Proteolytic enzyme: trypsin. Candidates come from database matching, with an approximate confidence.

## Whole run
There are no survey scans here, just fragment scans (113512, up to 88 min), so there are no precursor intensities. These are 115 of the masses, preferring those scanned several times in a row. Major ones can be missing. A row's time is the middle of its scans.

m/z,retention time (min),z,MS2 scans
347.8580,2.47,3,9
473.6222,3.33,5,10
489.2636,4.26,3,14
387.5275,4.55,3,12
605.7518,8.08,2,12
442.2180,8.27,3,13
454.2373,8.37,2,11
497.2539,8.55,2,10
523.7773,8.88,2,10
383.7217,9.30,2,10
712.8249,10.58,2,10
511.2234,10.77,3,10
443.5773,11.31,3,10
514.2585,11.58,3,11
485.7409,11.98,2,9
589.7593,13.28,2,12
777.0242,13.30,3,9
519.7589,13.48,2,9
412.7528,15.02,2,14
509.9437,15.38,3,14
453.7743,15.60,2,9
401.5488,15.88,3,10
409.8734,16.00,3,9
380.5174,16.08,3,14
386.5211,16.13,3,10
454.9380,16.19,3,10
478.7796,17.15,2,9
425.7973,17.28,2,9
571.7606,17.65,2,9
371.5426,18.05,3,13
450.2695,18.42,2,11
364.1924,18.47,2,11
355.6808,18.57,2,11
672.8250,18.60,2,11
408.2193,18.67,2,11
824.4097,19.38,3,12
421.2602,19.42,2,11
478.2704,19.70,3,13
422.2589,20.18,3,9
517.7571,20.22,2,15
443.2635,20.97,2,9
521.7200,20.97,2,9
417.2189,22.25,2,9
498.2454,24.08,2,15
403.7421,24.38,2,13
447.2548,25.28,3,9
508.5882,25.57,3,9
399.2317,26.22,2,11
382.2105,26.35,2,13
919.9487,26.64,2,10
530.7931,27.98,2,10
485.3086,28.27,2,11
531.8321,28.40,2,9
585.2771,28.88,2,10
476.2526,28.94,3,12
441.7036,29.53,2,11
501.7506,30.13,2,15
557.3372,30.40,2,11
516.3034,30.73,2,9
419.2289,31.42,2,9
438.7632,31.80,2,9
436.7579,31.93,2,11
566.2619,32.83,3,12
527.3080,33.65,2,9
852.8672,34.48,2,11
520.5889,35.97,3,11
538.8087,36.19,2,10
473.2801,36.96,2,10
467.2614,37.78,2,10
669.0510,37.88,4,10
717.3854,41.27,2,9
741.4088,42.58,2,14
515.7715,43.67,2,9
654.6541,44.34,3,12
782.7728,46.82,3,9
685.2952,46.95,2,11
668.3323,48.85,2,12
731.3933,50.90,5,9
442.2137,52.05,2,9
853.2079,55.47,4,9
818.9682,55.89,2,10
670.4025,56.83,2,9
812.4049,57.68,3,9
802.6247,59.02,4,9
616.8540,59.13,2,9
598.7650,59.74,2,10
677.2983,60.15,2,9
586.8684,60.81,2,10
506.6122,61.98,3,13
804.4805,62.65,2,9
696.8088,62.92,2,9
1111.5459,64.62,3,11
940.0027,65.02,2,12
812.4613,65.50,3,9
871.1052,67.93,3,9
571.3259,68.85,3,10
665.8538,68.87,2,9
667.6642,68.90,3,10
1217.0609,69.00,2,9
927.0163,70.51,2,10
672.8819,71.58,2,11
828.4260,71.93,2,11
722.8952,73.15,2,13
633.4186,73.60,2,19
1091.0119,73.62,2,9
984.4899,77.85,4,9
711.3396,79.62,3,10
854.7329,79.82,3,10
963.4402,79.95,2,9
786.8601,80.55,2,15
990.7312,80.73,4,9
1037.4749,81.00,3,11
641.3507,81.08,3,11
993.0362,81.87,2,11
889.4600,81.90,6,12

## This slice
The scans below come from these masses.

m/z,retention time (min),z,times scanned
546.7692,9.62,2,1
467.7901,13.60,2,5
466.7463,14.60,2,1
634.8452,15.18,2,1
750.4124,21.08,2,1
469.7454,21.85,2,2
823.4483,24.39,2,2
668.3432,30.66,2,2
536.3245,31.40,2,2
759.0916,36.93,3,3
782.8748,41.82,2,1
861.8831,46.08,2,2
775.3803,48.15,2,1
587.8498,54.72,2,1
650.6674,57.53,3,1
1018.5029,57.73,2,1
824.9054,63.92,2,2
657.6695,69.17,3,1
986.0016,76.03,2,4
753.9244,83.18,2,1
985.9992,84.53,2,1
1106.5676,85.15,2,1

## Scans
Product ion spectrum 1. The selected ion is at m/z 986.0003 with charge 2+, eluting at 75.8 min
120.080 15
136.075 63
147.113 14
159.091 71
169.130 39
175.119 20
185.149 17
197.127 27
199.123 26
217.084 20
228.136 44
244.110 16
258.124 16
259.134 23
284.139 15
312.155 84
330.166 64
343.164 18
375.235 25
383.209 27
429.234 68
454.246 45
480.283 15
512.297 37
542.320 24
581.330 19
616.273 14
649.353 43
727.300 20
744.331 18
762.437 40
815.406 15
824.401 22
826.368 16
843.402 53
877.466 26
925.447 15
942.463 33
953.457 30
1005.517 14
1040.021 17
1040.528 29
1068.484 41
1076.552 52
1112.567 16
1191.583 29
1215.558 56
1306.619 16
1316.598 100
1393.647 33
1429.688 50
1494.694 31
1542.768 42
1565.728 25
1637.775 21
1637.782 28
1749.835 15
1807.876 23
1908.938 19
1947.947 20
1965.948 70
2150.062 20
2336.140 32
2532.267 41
Fragment ions: 120.080 -> imm(F), 136.075 -> imm(Y), 147.113 -> y1, 217.084 -> b2, 312.155 -> b3-H2O, 330.166 -> b3, 429.234 -> b4, 480.283 -> y4, 542.320 -> b5, 581.330 -> y5, 953.457 -> y8, 1068.484 -> y9, 1215.558 -> y10, 1316.598 -> y11, 1429.688 -> y12, 1542.768 -> y13, 1637.775 -> b14-NH3, 1807.876 -> b16-NH3
Likeliest peptide: DTLVLLTFDENETYGIK
Conf.: 99%
Other possibilities: none
Another precursor seems to contribute: VQDWTNVVVAYEPVWAIGTGLAATSDDAQDIHHSIR (4+), giving 175.119 -> y1, 228.136 -> b2, 343.164 -> b3, 375.235 -> y3, 512.297 -> y4, 649.353 -> y5, 744.331 -> b6, 762.437 -> y6, 843.402 -> b7, 877.466 -> y7, 942.463 -> b8, 1005.517 -> y8, 1076.552 -> y9, 1112.567 -> b10, 1191.583 -> y10, 1306.619 -> y11, 1393.647 -> y12, 1494.694 -> y13, 1565.728 -> y14

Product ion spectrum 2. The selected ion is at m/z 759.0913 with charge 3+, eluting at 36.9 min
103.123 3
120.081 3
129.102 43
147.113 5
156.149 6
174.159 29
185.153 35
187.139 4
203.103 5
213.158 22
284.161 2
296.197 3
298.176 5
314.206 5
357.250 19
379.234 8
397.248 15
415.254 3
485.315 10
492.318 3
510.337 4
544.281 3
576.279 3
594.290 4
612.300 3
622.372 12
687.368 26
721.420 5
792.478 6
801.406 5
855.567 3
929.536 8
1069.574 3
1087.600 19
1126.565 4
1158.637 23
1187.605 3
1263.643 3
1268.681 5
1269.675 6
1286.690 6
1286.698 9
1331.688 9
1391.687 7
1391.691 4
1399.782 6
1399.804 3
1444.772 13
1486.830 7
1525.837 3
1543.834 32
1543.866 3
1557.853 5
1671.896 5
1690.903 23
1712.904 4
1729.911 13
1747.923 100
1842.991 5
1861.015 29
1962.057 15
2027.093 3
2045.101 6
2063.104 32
Fragment ions: 120.081 -> imm(F), 129.102 -> y1-H2O, 147.113 -> y1, 203.103 -> int. TT, 213.158 -> b2, 296.197 -> b3-H2O, 314.206 -> b3, 357.250 -> y3, 397.248 -> b4-H2O, 415.254 -> b4, 485.315 -> y5, 622.372 -> y6, 792.478 -> y8, 929.536 -> y9, 1087.600 -> y11, 1158.637 -> y12, 1268.681 -> y13-H2O, 1269.675 -> y13-NH3, 1286.698 -> y13, 1399.782 -> y14, 1486.830 -> y15, 1525.837 -> y16-H2O, 1543.834 -> y16, 1690.903 -> y17, 1729.911 -> y18-H2O, 1747.923 -> y18, 1842.991 -> y19-H2O, 1861.015 -> y19, 1962.057 -> y20, 2045.101 -> y21-H2O, 2063.104 -> y21
Likeliest peptide: LVTTIGFGSLQAGTHAVHGAPLK
Conf.: 99%
Other possibilities: none

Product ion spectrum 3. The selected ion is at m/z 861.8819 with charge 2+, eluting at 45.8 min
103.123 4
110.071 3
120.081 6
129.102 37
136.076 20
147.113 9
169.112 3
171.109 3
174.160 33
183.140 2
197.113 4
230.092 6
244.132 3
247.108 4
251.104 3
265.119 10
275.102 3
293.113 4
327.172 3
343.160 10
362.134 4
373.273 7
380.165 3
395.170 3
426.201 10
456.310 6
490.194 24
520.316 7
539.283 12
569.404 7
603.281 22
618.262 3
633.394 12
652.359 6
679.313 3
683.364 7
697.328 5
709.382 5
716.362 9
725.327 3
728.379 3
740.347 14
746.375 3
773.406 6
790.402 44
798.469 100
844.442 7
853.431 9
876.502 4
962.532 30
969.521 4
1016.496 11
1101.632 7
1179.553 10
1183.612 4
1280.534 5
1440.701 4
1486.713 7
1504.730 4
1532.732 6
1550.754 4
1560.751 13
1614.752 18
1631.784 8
Fragment ions: 129.102 -> y1-H2O, 136.076 -> imm(Y), 147.113 -> y1, 265.119 -> a2, 275.102 -> b2-H2O, 293.113 -> b2, 362.134 -> b3-H2O, 740.347 -> y6, 853.431 -> y7, 1016.496 -> y8, 1179.553 -> y9
Likeliest peptide: EYSYYYISYDDLK as its M+1 isotope
Conf.: 90%
Other possibilities: none

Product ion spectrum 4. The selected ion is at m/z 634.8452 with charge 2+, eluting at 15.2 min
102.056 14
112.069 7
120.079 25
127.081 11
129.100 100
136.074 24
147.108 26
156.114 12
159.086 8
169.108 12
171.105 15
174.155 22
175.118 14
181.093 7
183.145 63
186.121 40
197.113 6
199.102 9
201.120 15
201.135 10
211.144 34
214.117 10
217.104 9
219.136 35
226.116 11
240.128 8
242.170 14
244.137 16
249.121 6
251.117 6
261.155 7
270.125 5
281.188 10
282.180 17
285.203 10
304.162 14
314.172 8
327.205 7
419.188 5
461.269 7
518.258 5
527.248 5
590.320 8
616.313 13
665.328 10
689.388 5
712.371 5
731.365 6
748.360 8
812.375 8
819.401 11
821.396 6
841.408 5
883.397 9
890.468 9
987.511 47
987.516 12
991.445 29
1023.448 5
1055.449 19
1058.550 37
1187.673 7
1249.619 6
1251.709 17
Fragment ions: 102.056 -> imm(E), 211.144 -> b2, 261.155 -> y2, 282.180 -> b3, 461.269 -> y4, 590.320 -> y5, 689.388 -> y6, 890.468 -> y8, 987.511 -> y9, 1058.550 -> y10
Likeliest peptide: PIAPSNVESLNK
Conf.: 99%
Other possibilities: none

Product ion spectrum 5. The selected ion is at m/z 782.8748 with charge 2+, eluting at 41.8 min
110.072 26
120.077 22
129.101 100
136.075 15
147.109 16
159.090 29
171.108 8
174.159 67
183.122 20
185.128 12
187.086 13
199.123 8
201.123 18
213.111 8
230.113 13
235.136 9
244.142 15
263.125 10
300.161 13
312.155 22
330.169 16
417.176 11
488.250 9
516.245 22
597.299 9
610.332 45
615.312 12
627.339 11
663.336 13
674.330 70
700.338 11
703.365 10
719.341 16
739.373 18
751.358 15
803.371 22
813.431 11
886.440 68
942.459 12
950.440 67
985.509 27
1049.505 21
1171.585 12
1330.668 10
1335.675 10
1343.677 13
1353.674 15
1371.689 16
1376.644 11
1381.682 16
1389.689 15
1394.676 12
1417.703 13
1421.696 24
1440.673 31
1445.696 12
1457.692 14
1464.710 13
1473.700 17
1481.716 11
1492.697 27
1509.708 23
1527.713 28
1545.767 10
Fragment ions: 159.090 -> imm(W), 201.123 -> b2, 312.155 -> b3-H2O, 330.169 -> b3, 417.176 -> int. TEW, 488.250 -> a4, 516.245 -> b4, 597.299 -> b5-H2O, 610.332 -> y6-CH4SO, 615.312 -> b5, 674.330 -> y6, 739.373 -> y7-CH4SO, 803.371 -> y7, 886.440 -> y8-CH4SO, 950.440 -> y8, 985.509 -> y9-CH4SO, 1049.505 -> y9, 1171.585 -> y10-CH4SO
Likeliest peptide: VTEWVFEPSPAM[Oxidation]R
Conf.: 99%
Other possibilities: none

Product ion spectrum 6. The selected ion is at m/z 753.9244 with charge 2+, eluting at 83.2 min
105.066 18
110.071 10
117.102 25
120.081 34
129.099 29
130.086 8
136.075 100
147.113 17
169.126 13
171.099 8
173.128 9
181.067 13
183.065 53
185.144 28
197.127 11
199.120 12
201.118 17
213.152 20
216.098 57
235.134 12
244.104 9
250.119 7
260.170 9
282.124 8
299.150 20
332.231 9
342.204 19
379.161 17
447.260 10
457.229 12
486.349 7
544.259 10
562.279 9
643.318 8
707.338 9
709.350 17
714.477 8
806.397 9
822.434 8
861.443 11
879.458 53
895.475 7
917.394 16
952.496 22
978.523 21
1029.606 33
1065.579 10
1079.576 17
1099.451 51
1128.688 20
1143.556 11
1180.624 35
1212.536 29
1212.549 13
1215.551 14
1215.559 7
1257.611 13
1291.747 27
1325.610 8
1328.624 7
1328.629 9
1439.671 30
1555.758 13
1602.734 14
Fragment ions: 130.086 -> y1-NH3, 136.075 -> imm(Y), 147.113 -> y1, 216.098 -> b2, 342.204 -> int. IID, 379.161 -> b3, 714.477 -> y6, 1029.606 -> y9, 1128.688 -> y10, 1291.747 -> y11
Likeliest peptide: SQYVDSIIDILIK
Conf.: 80%
Other possibilities: none

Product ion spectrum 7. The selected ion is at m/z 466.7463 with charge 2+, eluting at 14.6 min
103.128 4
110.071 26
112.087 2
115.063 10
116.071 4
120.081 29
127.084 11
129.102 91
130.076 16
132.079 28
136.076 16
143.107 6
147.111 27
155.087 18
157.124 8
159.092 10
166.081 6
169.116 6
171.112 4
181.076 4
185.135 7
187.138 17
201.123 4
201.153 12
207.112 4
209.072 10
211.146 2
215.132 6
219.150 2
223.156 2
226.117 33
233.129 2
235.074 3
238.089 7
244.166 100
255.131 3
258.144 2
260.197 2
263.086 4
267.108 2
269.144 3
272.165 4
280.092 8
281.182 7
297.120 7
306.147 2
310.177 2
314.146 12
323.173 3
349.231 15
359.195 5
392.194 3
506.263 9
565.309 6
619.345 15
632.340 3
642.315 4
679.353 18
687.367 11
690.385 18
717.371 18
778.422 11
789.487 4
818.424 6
Fragment ions: 120.081 -> imm(F), 129.102 -> y1-H2O, 147.111 -> y1, 244.166 -> y2, 297.120 -> b3-NH3, 310.177 -> y5++, 314.146 -> b3, 359.195 -> y3, 506.263 -> y4, 619.345 -> y5, 690.385 -> y6
Likeliest peptide: NQALFDPK
Conf.: 99%
Other possibilities: none

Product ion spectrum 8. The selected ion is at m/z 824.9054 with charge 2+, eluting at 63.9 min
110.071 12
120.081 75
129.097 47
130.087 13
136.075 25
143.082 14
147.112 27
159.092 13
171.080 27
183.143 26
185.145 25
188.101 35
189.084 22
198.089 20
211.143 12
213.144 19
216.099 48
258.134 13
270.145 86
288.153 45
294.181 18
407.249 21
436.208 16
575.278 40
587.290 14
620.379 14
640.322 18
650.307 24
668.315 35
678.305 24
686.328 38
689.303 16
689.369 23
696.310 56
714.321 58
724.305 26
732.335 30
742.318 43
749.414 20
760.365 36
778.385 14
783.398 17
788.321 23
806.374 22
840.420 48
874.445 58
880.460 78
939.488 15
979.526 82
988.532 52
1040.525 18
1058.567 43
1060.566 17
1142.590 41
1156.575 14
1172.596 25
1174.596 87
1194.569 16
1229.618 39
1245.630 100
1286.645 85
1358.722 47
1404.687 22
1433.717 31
Fragment ions: 120.081 -> imm(F), 130.087 -> y1-NH3, 136.075 -> imm(Y), 147.112 -> y1, 188.101 -> a2, 198.089 -> b2-H2O, 216.099 -> b2, 294.181 -> y2, 620.379 -> y5, 749.414 -> y6, 880.460 -> y7, 979.526 -> y8, 1142.590 -> y9, 1229.618 -> y10, 1286.645 -> y11, 1433.717 -> y12
Likeliest peptide: NTFGSYVMENVLFK
Conf.: 99%
Other possibilities: none

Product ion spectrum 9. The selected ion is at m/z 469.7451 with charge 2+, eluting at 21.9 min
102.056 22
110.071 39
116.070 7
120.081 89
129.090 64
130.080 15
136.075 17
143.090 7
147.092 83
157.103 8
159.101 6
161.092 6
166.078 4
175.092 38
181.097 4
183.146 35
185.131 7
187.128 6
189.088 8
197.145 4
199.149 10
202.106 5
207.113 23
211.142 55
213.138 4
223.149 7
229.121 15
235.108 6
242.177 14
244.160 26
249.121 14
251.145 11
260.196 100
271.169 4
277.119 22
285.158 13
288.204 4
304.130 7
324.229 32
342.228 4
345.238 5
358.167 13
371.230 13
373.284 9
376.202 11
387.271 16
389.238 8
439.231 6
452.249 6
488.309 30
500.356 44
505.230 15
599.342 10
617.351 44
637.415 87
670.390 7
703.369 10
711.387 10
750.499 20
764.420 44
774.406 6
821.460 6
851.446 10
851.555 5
Fragment ions: 102.056 -> imm(E), 120.081 -> imm(F), 260.196 -> y2, 304.130 -> b3-H2O, 371.230 -> y3-H2O, 389.238 -> y3, 488.309 -> y4, 505.230 -> int. FEVE, 599.342 -> y5-H2O, 617.351 -> y5, 764.420 -> y6, 851.446 -> y7
Likeliest peptide: SSFEVEIK
Conf.: 99%
Other possibilities: none

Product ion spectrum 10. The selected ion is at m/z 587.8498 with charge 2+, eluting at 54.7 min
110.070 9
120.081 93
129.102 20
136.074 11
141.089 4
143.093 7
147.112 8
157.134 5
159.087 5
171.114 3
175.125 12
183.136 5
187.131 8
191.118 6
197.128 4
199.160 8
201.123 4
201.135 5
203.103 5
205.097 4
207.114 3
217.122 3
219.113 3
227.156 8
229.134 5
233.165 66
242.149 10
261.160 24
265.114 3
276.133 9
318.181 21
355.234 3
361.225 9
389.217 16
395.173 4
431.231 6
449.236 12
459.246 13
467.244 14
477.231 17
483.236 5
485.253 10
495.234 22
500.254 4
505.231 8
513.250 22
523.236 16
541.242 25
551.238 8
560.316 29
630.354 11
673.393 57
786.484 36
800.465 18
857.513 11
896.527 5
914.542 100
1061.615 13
Fragment ions: 120.081 -> imm(F), 171.114 -> int. GL, 205.097 -> int. FG, 233.165 -> a2, 242.149 -> int. GAI, 261.160 -> b2, 276.133 -> int. FGA, 318.181 -> b3, 355.234 -> int. GAIL, 361.225 -> a4, 389.217 -> b4, 560.316 -> y5, 673.393 -> y6, 786.484 -> y7, 857.513 -> y8, 896.527 -> y9-H2O, 914.542 -> y9, 1061.615 -> y10
Likeliest peptide: LFGAILTGLNR
Conf.: 95%
Other possibilities: none

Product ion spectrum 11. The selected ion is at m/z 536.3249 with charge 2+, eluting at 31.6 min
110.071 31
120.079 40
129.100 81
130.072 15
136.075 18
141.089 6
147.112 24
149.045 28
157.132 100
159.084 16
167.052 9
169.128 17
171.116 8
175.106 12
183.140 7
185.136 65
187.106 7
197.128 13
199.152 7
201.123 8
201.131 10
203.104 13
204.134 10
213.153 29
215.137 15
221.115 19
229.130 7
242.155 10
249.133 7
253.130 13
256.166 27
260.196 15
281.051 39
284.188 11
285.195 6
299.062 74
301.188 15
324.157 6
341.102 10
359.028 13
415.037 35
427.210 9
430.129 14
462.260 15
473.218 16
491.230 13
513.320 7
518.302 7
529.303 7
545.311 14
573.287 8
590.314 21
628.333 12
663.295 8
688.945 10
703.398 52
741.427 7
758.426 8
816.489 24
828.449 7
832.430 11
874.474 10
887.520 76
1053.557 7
Fragment ions: 147.112 -> y1, 157.132 -> a2, 256.166 -> b3, 260.196 -> y2, 462.260 -> y4, 573.287 -> y5-NH3, 590.314 -> y5, 703.398 -> y6, 816.489 -> y7, 887.520 -> y8
Likeliest peptide: AIAIIQSDLK
Conf.: 99%
Other possibilities: none

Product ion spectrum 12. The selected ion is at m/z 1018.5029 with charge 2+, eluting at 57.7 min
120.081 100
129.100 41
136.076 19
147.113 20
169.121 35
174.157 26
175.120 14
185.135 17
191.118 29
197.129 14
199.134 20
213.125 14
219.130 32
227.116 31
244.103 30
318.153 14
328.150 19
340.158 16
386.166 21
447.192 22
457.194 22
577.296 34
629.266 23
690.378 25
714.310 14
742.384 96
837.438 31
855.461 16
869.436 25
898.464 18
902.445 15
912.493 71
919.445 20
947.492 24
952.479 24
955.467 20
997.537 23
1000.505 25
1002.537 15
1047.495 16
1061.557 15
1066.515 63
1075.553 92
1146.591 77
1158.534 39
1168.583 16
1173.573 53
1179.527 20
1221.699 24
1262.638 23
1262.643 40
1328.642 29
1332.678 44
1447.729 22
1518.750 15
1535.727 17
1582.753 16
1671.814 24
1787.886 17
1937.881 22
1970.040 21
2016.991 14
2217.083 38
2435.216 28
Fragment ions: 120.081 -> imm(F), 136.076 -> imm(Y), 175.120 -> y1, 328.150 -> int. PET, 457.194 -> int. PETE, 714.310 -> int. PETEWA, 742.384 -> y6, 855.461 -> y7, 912.493 -> y8, 1075.553 -> y9, 1146.591 -> y10, 1332.678 -> y11
Likeliest peptide: FVPETEWAYGLPELNNR as its M+1 isotope
Conf.: 90%
Other possibilities: none

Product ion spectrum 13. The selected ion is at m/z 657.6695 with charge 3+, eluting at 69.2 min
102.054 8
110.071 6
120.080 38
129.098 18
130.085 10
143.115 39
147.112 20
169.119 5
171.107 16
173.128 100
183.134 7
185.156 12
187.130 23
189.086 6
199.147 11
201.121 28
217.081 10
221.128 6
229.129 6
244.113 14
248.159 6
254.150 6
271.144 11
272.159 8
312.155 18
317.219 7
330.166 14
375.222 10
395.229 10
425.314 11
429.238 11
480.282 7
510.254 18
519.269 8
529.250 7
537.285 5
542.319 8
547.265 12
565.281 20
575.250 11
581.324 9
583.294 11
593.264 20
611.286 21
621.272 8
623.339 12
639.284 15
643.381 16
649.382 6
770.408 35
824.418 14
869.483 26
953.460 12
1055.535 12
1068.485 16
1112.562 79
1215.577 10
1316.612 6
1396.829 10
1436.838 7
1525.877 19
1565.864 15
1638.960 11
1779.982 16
The same neutral mass as scan 1, at another charge, but 7 min earlier. Recurring here: scan 1's b4, b5, y1, y4, y5, y8, y9 and y11.
Fragment ions: 102.054 -> imm(E), 120.080 -> imm(F), 130.085 -> y1-NH3, 147.112 -> y1, 189.086 -> a2, 217.081 -> b2, 312.155 -> b3-H2O, 317.219 -> y3, 330.166 -> b3, 429.238 -> b4, 480.282 -> y4, 542.319 -> b5, 581.324 -> y5, 824.418 -> y7, 953.460 -> y8, 1068.485 -> y9, 1316.612 -> y11
Likeliest peptide: DTLVLLTFDENETYGIK
Conf.: 99%
Other possibilities: none

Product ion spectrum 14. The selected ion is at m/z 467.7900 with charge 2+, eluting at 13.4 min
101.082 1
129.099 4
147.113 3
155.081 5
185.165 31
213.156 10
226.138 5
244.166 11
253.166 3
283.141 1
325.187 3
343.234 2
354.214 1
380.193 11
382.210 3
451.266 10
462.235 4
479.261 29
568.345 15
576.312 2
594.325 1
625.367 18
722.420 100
Fragment ions: 147.113 -> y1, 155.081 -> int. PG, 185.165 -> a2, 244.166 -> y2, 283.141 -> int. GPQ, 325.187 -> int. PQV, 343.234 -> y3, 380.193 -> int. PGPQ, 382.210 -> int. GPQV, 479.261 -> int. PGPQV, 568.345 -> y5, 576.312 -> int. PGPQVP, 625.367 -> y6, 722.420 -> y7
Likeliest peptide: VLPGPQVPK
Conf.: 99%
Other possibilities: none

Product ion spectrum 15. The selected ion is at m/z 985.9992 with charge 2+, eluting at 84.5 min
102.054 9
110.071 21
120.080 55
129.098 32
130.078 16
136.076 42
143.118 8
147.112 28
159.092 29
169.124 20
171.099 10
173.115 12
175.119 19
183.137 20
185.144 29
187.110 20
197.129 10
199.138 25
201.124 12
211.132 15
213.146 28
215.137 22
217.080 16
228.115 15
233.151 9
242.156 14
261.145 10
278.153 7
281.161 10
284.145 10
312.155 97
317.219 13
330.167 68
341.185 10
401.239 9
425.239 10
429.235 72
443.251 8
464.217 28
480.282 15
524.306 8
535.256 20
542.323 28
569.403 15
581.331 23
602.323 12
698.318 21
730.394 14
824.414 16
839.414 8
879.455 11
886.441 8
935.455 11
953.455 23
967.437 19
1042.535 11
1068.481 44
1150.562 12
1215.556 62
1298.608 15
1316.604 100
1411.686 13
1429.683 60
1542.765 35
Same precursor as scan 1, but 9 min later. The peaks in common include scan 1's y4, y5, y8, y9, y10, y11, y12 and y13.
Fragment ions: 102.054 -> imm(E), 120.080 -> imm(F), 136.076 -> imm(Y), 147.112 -> y1, 197.129 -> int. TL-H2O, 215.137 -> int. TL, 217.080 -> b2, 312.155 -> b3-H2O, 317.219 -> y3, 330.167 -> b3, 401.239 -> a4, 429.235 -> b4, 480.282 -> y4, 524.306 -> b5-H2O, 542.323 -> b5, 581.331 -> y5, 824.414 -> y7, 935.455 -> y8-H2O, 953.455 -> y8, 1068.481 -> y9, 1215.556 -> y10, 1298.608 -> y11-H2O, 1316.604 -> y11, 1411.686 -> y12-H2O, 1429.683 -> y12, 1542.765 -> y13
Likeliest peptide: DTLVLLTFDENETYGIK
Conf.: 99%
Other possibilities: none

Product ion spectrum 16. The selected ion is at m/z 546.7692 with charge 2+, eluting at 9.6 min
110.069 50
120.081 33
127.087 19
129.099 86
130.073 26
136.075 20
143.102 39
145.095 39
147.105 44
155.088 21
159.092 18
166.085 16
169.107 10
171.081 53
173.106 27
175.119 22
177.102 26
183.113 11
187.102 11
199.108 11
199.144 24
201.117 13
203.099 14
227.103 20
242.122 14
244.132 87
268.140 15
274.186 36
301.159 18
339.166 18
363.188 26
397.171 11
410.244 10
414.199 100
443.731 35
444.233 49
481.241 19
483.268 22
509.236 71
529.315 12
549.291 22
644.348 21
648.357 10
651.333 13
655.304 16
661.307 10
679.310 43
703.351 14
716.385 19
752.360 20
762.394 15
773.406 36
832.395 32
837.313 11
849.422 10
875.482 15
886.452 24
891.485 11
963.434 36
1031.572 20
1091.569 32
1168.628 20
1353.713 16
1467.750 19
Fragment ions: 159.092 -> imm(W), 175.119 -> y1, 274.186 -> y2, 703.351 -> y5, 832.395 -> y6, 963.434 -> y7
Likeliest peptide: KMEWQDVR as its M+1 isotope
Conf.: 90%
Other possibilities: none

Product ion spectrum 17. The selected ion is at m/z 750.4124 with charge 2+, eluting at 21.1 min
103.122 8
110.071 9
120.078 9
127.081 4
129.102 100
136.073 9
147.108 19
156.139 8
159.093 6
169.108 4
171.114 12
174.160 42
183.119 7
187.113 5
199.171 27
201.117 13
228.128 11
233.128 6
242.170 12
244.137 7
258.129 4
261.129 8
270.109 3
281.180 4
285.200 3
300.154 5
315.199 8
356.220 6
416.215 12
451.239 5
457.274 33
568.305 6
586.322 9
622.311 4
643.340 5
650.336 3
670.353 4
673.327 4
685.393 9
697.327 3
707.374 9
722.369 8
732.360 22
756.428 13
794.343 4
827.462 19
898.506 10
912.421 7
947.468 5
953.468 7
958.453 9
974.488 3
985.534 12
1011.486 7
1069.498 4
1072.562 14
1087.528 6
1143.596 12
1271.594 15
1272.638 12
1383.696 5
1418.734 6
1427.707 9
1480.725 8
Fragment ions: 129.102 -> y1-H2O, 300.154 -> int. AVE, 356.220 -> b3, 457.274 -> y4, 568.305 -> y5-H2O, 586.322 -> y5, 685.393 -> y6, 756.428 -> y7, 827.462 -> y8, 898.506 -> y9, 985.534 -> y10, 1072.562 -> y11, 1143.596 -> y12, 1272.638 -> y13
Likeliest peptide: LLEASSAAAVEPNVK as its M+1 isotope
Conf.: 99%
Other possibilities: none

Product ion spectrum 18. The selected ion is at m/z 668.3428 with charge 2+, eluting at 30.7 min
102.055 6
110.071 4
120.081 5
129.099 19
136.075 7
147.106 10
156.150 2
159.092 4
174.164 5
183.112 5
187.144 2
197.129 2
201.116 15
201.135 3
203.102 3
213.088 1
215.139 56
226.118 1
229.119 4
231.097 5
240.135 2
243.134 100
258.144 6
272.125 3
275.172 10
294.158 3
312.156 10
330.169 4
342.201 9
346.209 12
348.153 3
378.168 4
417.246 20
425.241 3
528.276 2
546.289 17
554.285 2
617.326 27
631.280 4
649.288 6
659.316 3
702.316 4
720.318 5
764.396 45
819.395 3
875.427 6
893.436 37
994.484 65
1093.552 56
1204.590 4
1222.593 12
Fragment ions: 102.055 -> imm(E), 120.081 -> imm(F), 203.102 -> int. TE-CO, 213.088 -> int. TE-H2O, 215.139 -> a2, 229.119 -> int. EV, 231.097 -> int. TE, 243.134 -> b2, 258.144 -> y2-NH3, 272.125 -> int. AEA, 275.172 -> y2, 312.156 -> int. EVT-H2O, 330.169 -> int. EVT, 342.201 -> b3, 346.209 -> y3, 378.168 -> int. TEF, 417.246 -> y4, 425.241 -> b4-H2O, 528.276 -> y5-H2O, 546.289 -> y5, 554.285 -> b5-H2O, 617.326 -> y6, 764.396 -> y7, 875.427 -> y8-H2O, 893.436 -> y8, 994.484 -> y9, 1093.552 -> y10, 1204.590 -> y11-H2O, 1222.593 -> y11
Likeliest peptide: IEVTEFAEAAQK
Conf.: 99%
Other possibilities: none

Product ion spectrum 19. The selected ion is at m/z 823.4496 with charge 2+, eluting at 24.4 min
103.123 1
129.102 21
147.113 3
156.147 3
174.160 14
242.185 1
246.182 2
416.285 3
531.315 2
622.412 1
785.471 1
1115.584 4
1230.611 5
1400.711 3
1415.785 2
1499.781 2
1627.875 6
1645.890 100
Fragment ions: 129.102 -> y1-H2O, 147.113 -> y1, 246.182 -> y2, 416.285 -> y4, 531.315 -> y5, 622.412 -> b6, 785.471 -> b7, 1115.584 -> b10, 1230.611 -> b11, 1400.711 -> b13, 1499.781 -> b14, 1645.890 -> parent
Likeliest peptide: RGPLVVYSQDN[Deamidated]GLVK
Conf.: 90%
Other possibilities: none

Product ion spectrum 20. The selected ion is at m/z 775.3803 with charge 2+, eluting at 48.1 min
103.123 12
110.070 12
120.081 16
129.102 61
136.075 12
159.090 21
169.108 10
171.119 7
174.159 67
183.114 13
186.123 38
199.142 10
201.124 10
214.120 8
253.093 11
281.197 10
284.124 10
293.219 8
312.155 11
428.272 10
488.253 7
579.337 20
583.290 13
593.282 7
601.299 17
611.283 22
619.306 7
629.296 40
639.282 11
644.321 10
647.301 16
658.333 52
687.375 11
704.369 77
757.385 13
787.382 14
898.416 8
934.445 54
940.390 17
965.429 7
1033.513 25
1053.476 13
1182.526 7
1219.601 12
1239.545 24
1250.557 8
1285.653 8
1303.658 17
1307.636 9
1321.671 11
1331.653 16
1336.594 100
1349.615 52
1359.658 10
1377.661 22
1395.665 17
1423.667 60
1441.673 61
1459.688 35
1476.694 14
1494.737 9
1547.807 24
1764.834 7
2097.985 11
Fragment ions: 120.081 -> imm(F), 159.090 -> imm(W), 183.114 -> b2-H2O, 201.124 -> b2, 312.155 -> b3-H2O, 601.299 -> y10-H2O++, 658.333 -> y6, 787.382 -> y7, 934.445 -> y8, 1033.513 -> y9, 1219.601 -> y10
Likeliest peptide: VTEWVFEPSPAMR as its M+1 isotope
Conf.: 99%
Other possibilities: none

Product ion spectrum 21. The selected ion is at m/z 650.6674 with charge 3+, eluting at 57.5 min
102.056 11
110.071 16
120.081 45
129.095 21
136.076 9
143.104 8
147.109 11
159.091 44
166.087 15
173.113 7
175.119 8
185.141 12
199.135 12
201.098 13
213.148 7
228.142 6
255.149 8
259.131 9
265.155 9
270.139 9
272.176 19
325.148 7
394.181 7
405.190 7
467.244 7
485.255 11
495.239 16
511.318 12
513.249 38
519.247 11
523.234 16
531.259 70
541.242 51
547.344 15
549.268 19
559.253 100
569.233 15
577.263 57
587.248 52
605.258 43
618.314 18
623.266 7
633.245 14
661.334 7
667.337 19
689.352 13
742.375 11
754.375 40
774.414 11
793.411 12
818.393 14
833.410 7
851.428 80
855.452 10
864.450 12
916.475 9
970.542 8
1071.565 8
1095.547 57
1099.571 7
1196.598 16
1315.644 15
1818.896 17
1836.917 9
Fragment ions: 102.056 -> imm(E), 110.071 -> imm(H), 120.081 -> imm(F), 136.076 -> imm(Y), 159.091 -> imm(W), 175.119 -> y1, 667.337 -> y5, 754.375 -> y6, 833.410 -> y7-H2O, 851.428 -> y7, 855.452 -> b7, 1095.547 -> y9, 1099.571 -> b9, 1196.598 -> y10, 1315.644 -> y11-H2O, 1818.896 -> y15-H2O, 1836.917 -> y15
Likeliest peptide: IGWFLHTPFPSSEIYR
Conf.: 85%
Other possibilities: LGWFLHTPFPSSEIYR - 5%

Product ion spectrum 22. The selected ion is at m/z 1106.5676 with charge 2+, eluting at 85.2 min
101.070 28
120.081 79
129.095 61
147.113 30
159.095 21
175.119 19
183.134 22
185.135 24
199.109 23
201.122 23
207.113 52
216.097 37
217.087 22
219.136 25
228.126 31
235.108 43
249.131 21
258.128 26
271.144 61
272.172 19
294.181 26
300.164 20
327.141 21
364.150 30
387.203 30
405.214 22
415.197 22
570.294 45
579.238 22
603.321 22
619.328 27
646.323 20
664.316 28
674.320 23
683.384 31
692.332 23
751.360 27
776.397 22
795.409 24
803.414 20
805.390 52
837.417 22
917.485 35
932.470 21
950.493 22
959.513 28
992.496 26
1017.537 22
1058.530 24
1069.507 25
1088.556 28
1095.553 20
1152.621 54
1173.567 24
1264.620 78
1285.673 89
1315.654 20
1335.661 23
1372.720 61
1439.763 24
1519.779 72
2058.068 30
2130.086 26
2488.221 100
Fragment ions: 101.070 -> imm(Q), 120.081 -> imm(F), 147.113 -> y1, 207.113 -> a2, 235.108 -> b2, 294.181 -> y2, 364.150 -> b3, 405.214 -> y3-H2O, 570.294 -> y4, 579.238 -> b5, 674.320 -> b6-H2O, 683.384 -> y5, 692.332 -> b6, 959.513 -> y7, 1285.673 -> y10, 1372.720 -> y11, 1519.779 -> y12
Likeliest peptide: SFESQIFSPTQYLIFEFK as its M+1 isotope
Conf.: 90%
Other possibilities: none

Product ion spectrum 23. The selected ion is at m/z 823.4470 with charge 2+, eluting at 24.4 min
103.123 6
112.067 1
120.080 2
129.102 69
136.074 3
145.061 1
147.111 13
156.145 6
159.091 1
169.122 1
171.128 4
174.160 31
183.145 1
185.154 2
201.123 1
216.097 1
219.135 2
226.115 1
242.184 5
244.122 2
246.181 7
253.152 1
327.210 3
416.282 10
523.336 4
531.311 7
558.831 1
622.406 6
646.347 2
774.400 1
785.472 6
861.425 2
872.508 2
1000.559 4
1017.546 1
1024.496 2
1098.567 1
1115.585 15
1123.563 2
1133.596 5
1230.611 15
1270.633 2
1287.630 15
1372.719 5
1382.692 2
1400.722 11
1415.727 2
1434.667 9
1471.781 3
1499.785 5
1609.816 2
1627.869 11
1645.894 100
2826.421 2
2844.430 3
The same precursor as scan 19 and at about the same time. The peaks in common include scan 19's b10, b11, b13, b14, y1, y2, y4 and y5.
Fragment ions: 129.102 -> y1-H2O, 136.074 -> imm(Y), 147.111 -> y1, 246.181 -> y2, 416.282 -> y4, 523.336 -> b5, 531.311 -> y5, 622.406 -> b6, 646.347 -> y6, 774.400 -> y7, 785.472 -> b7, 861.425 -> y8, 872.508 -> b8, 1000.559 -> b9, 1024.496 -> y9, 1098.567 -> b10-NH3, 1115.585 -> b10, 1123.563 -> y10, 1230.611 -> b11, 1287.630 -> b12, 1372.719 -> a13, 1382.692 -> b13-H2O, 1400.722 -> b13, 1415.727 -> y13-NH3, 1471.781 -> y14-H2O, 1499.785 -> b14, 1645.894 -> parent
Likeliest peptide: RGPLVVYSQDN[Deamidated]GLVK
Conf.: 99%
Other possibilities: none

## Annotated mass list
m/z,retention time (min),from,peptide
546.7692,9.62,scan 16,KMEWQDVR as its M+1 isotope
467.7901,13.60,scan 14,VLPGPQVPK
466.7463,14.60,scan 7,NQALFDPK
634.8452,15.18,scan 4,PIAPSNVESLNK
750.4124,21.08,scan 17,LLEASSAAAVEPNVK as its M+1 isotope
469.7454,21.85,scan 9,SSFEVEIK
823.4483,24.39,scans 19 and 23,RGPLVVYSQDN[Deamidated]GLVK
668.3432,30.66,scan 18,IEVTEFAEAAQK
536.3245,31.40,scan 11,AIAIIQSDLK
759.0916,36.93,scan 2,LVTTIGFGSLQAGTHAVHGAPLK
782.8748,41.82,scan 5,VTEWVFEPSPAM[Oxidation]R
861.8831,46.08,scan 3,EYSYYYISYDDLK as its M+1 isotope
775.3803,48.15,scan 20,VTEWVFEPSPAMR as its M+1 isotope
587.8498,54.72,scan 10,LFGAILTGLNR
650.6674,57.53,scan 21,IGWFLHTPFPSSEIYR
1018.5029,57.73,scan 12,FVPETEWAYGLPELNNR as its M+1 isotope
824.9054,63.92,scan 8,NTFGSYVMENVLFK
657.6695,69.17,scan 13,DTLVLLTFDENETYGIK
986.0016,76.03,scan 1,DTLVLLTFDENETYGIK
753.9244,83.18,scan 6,SQYVDSIIDILIK (uncertain)
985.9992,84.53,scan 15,DTLVLLTFDENETYGIK
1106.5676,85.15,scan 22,SFESQIFSPTQYLIFEFK as its M+1 isotope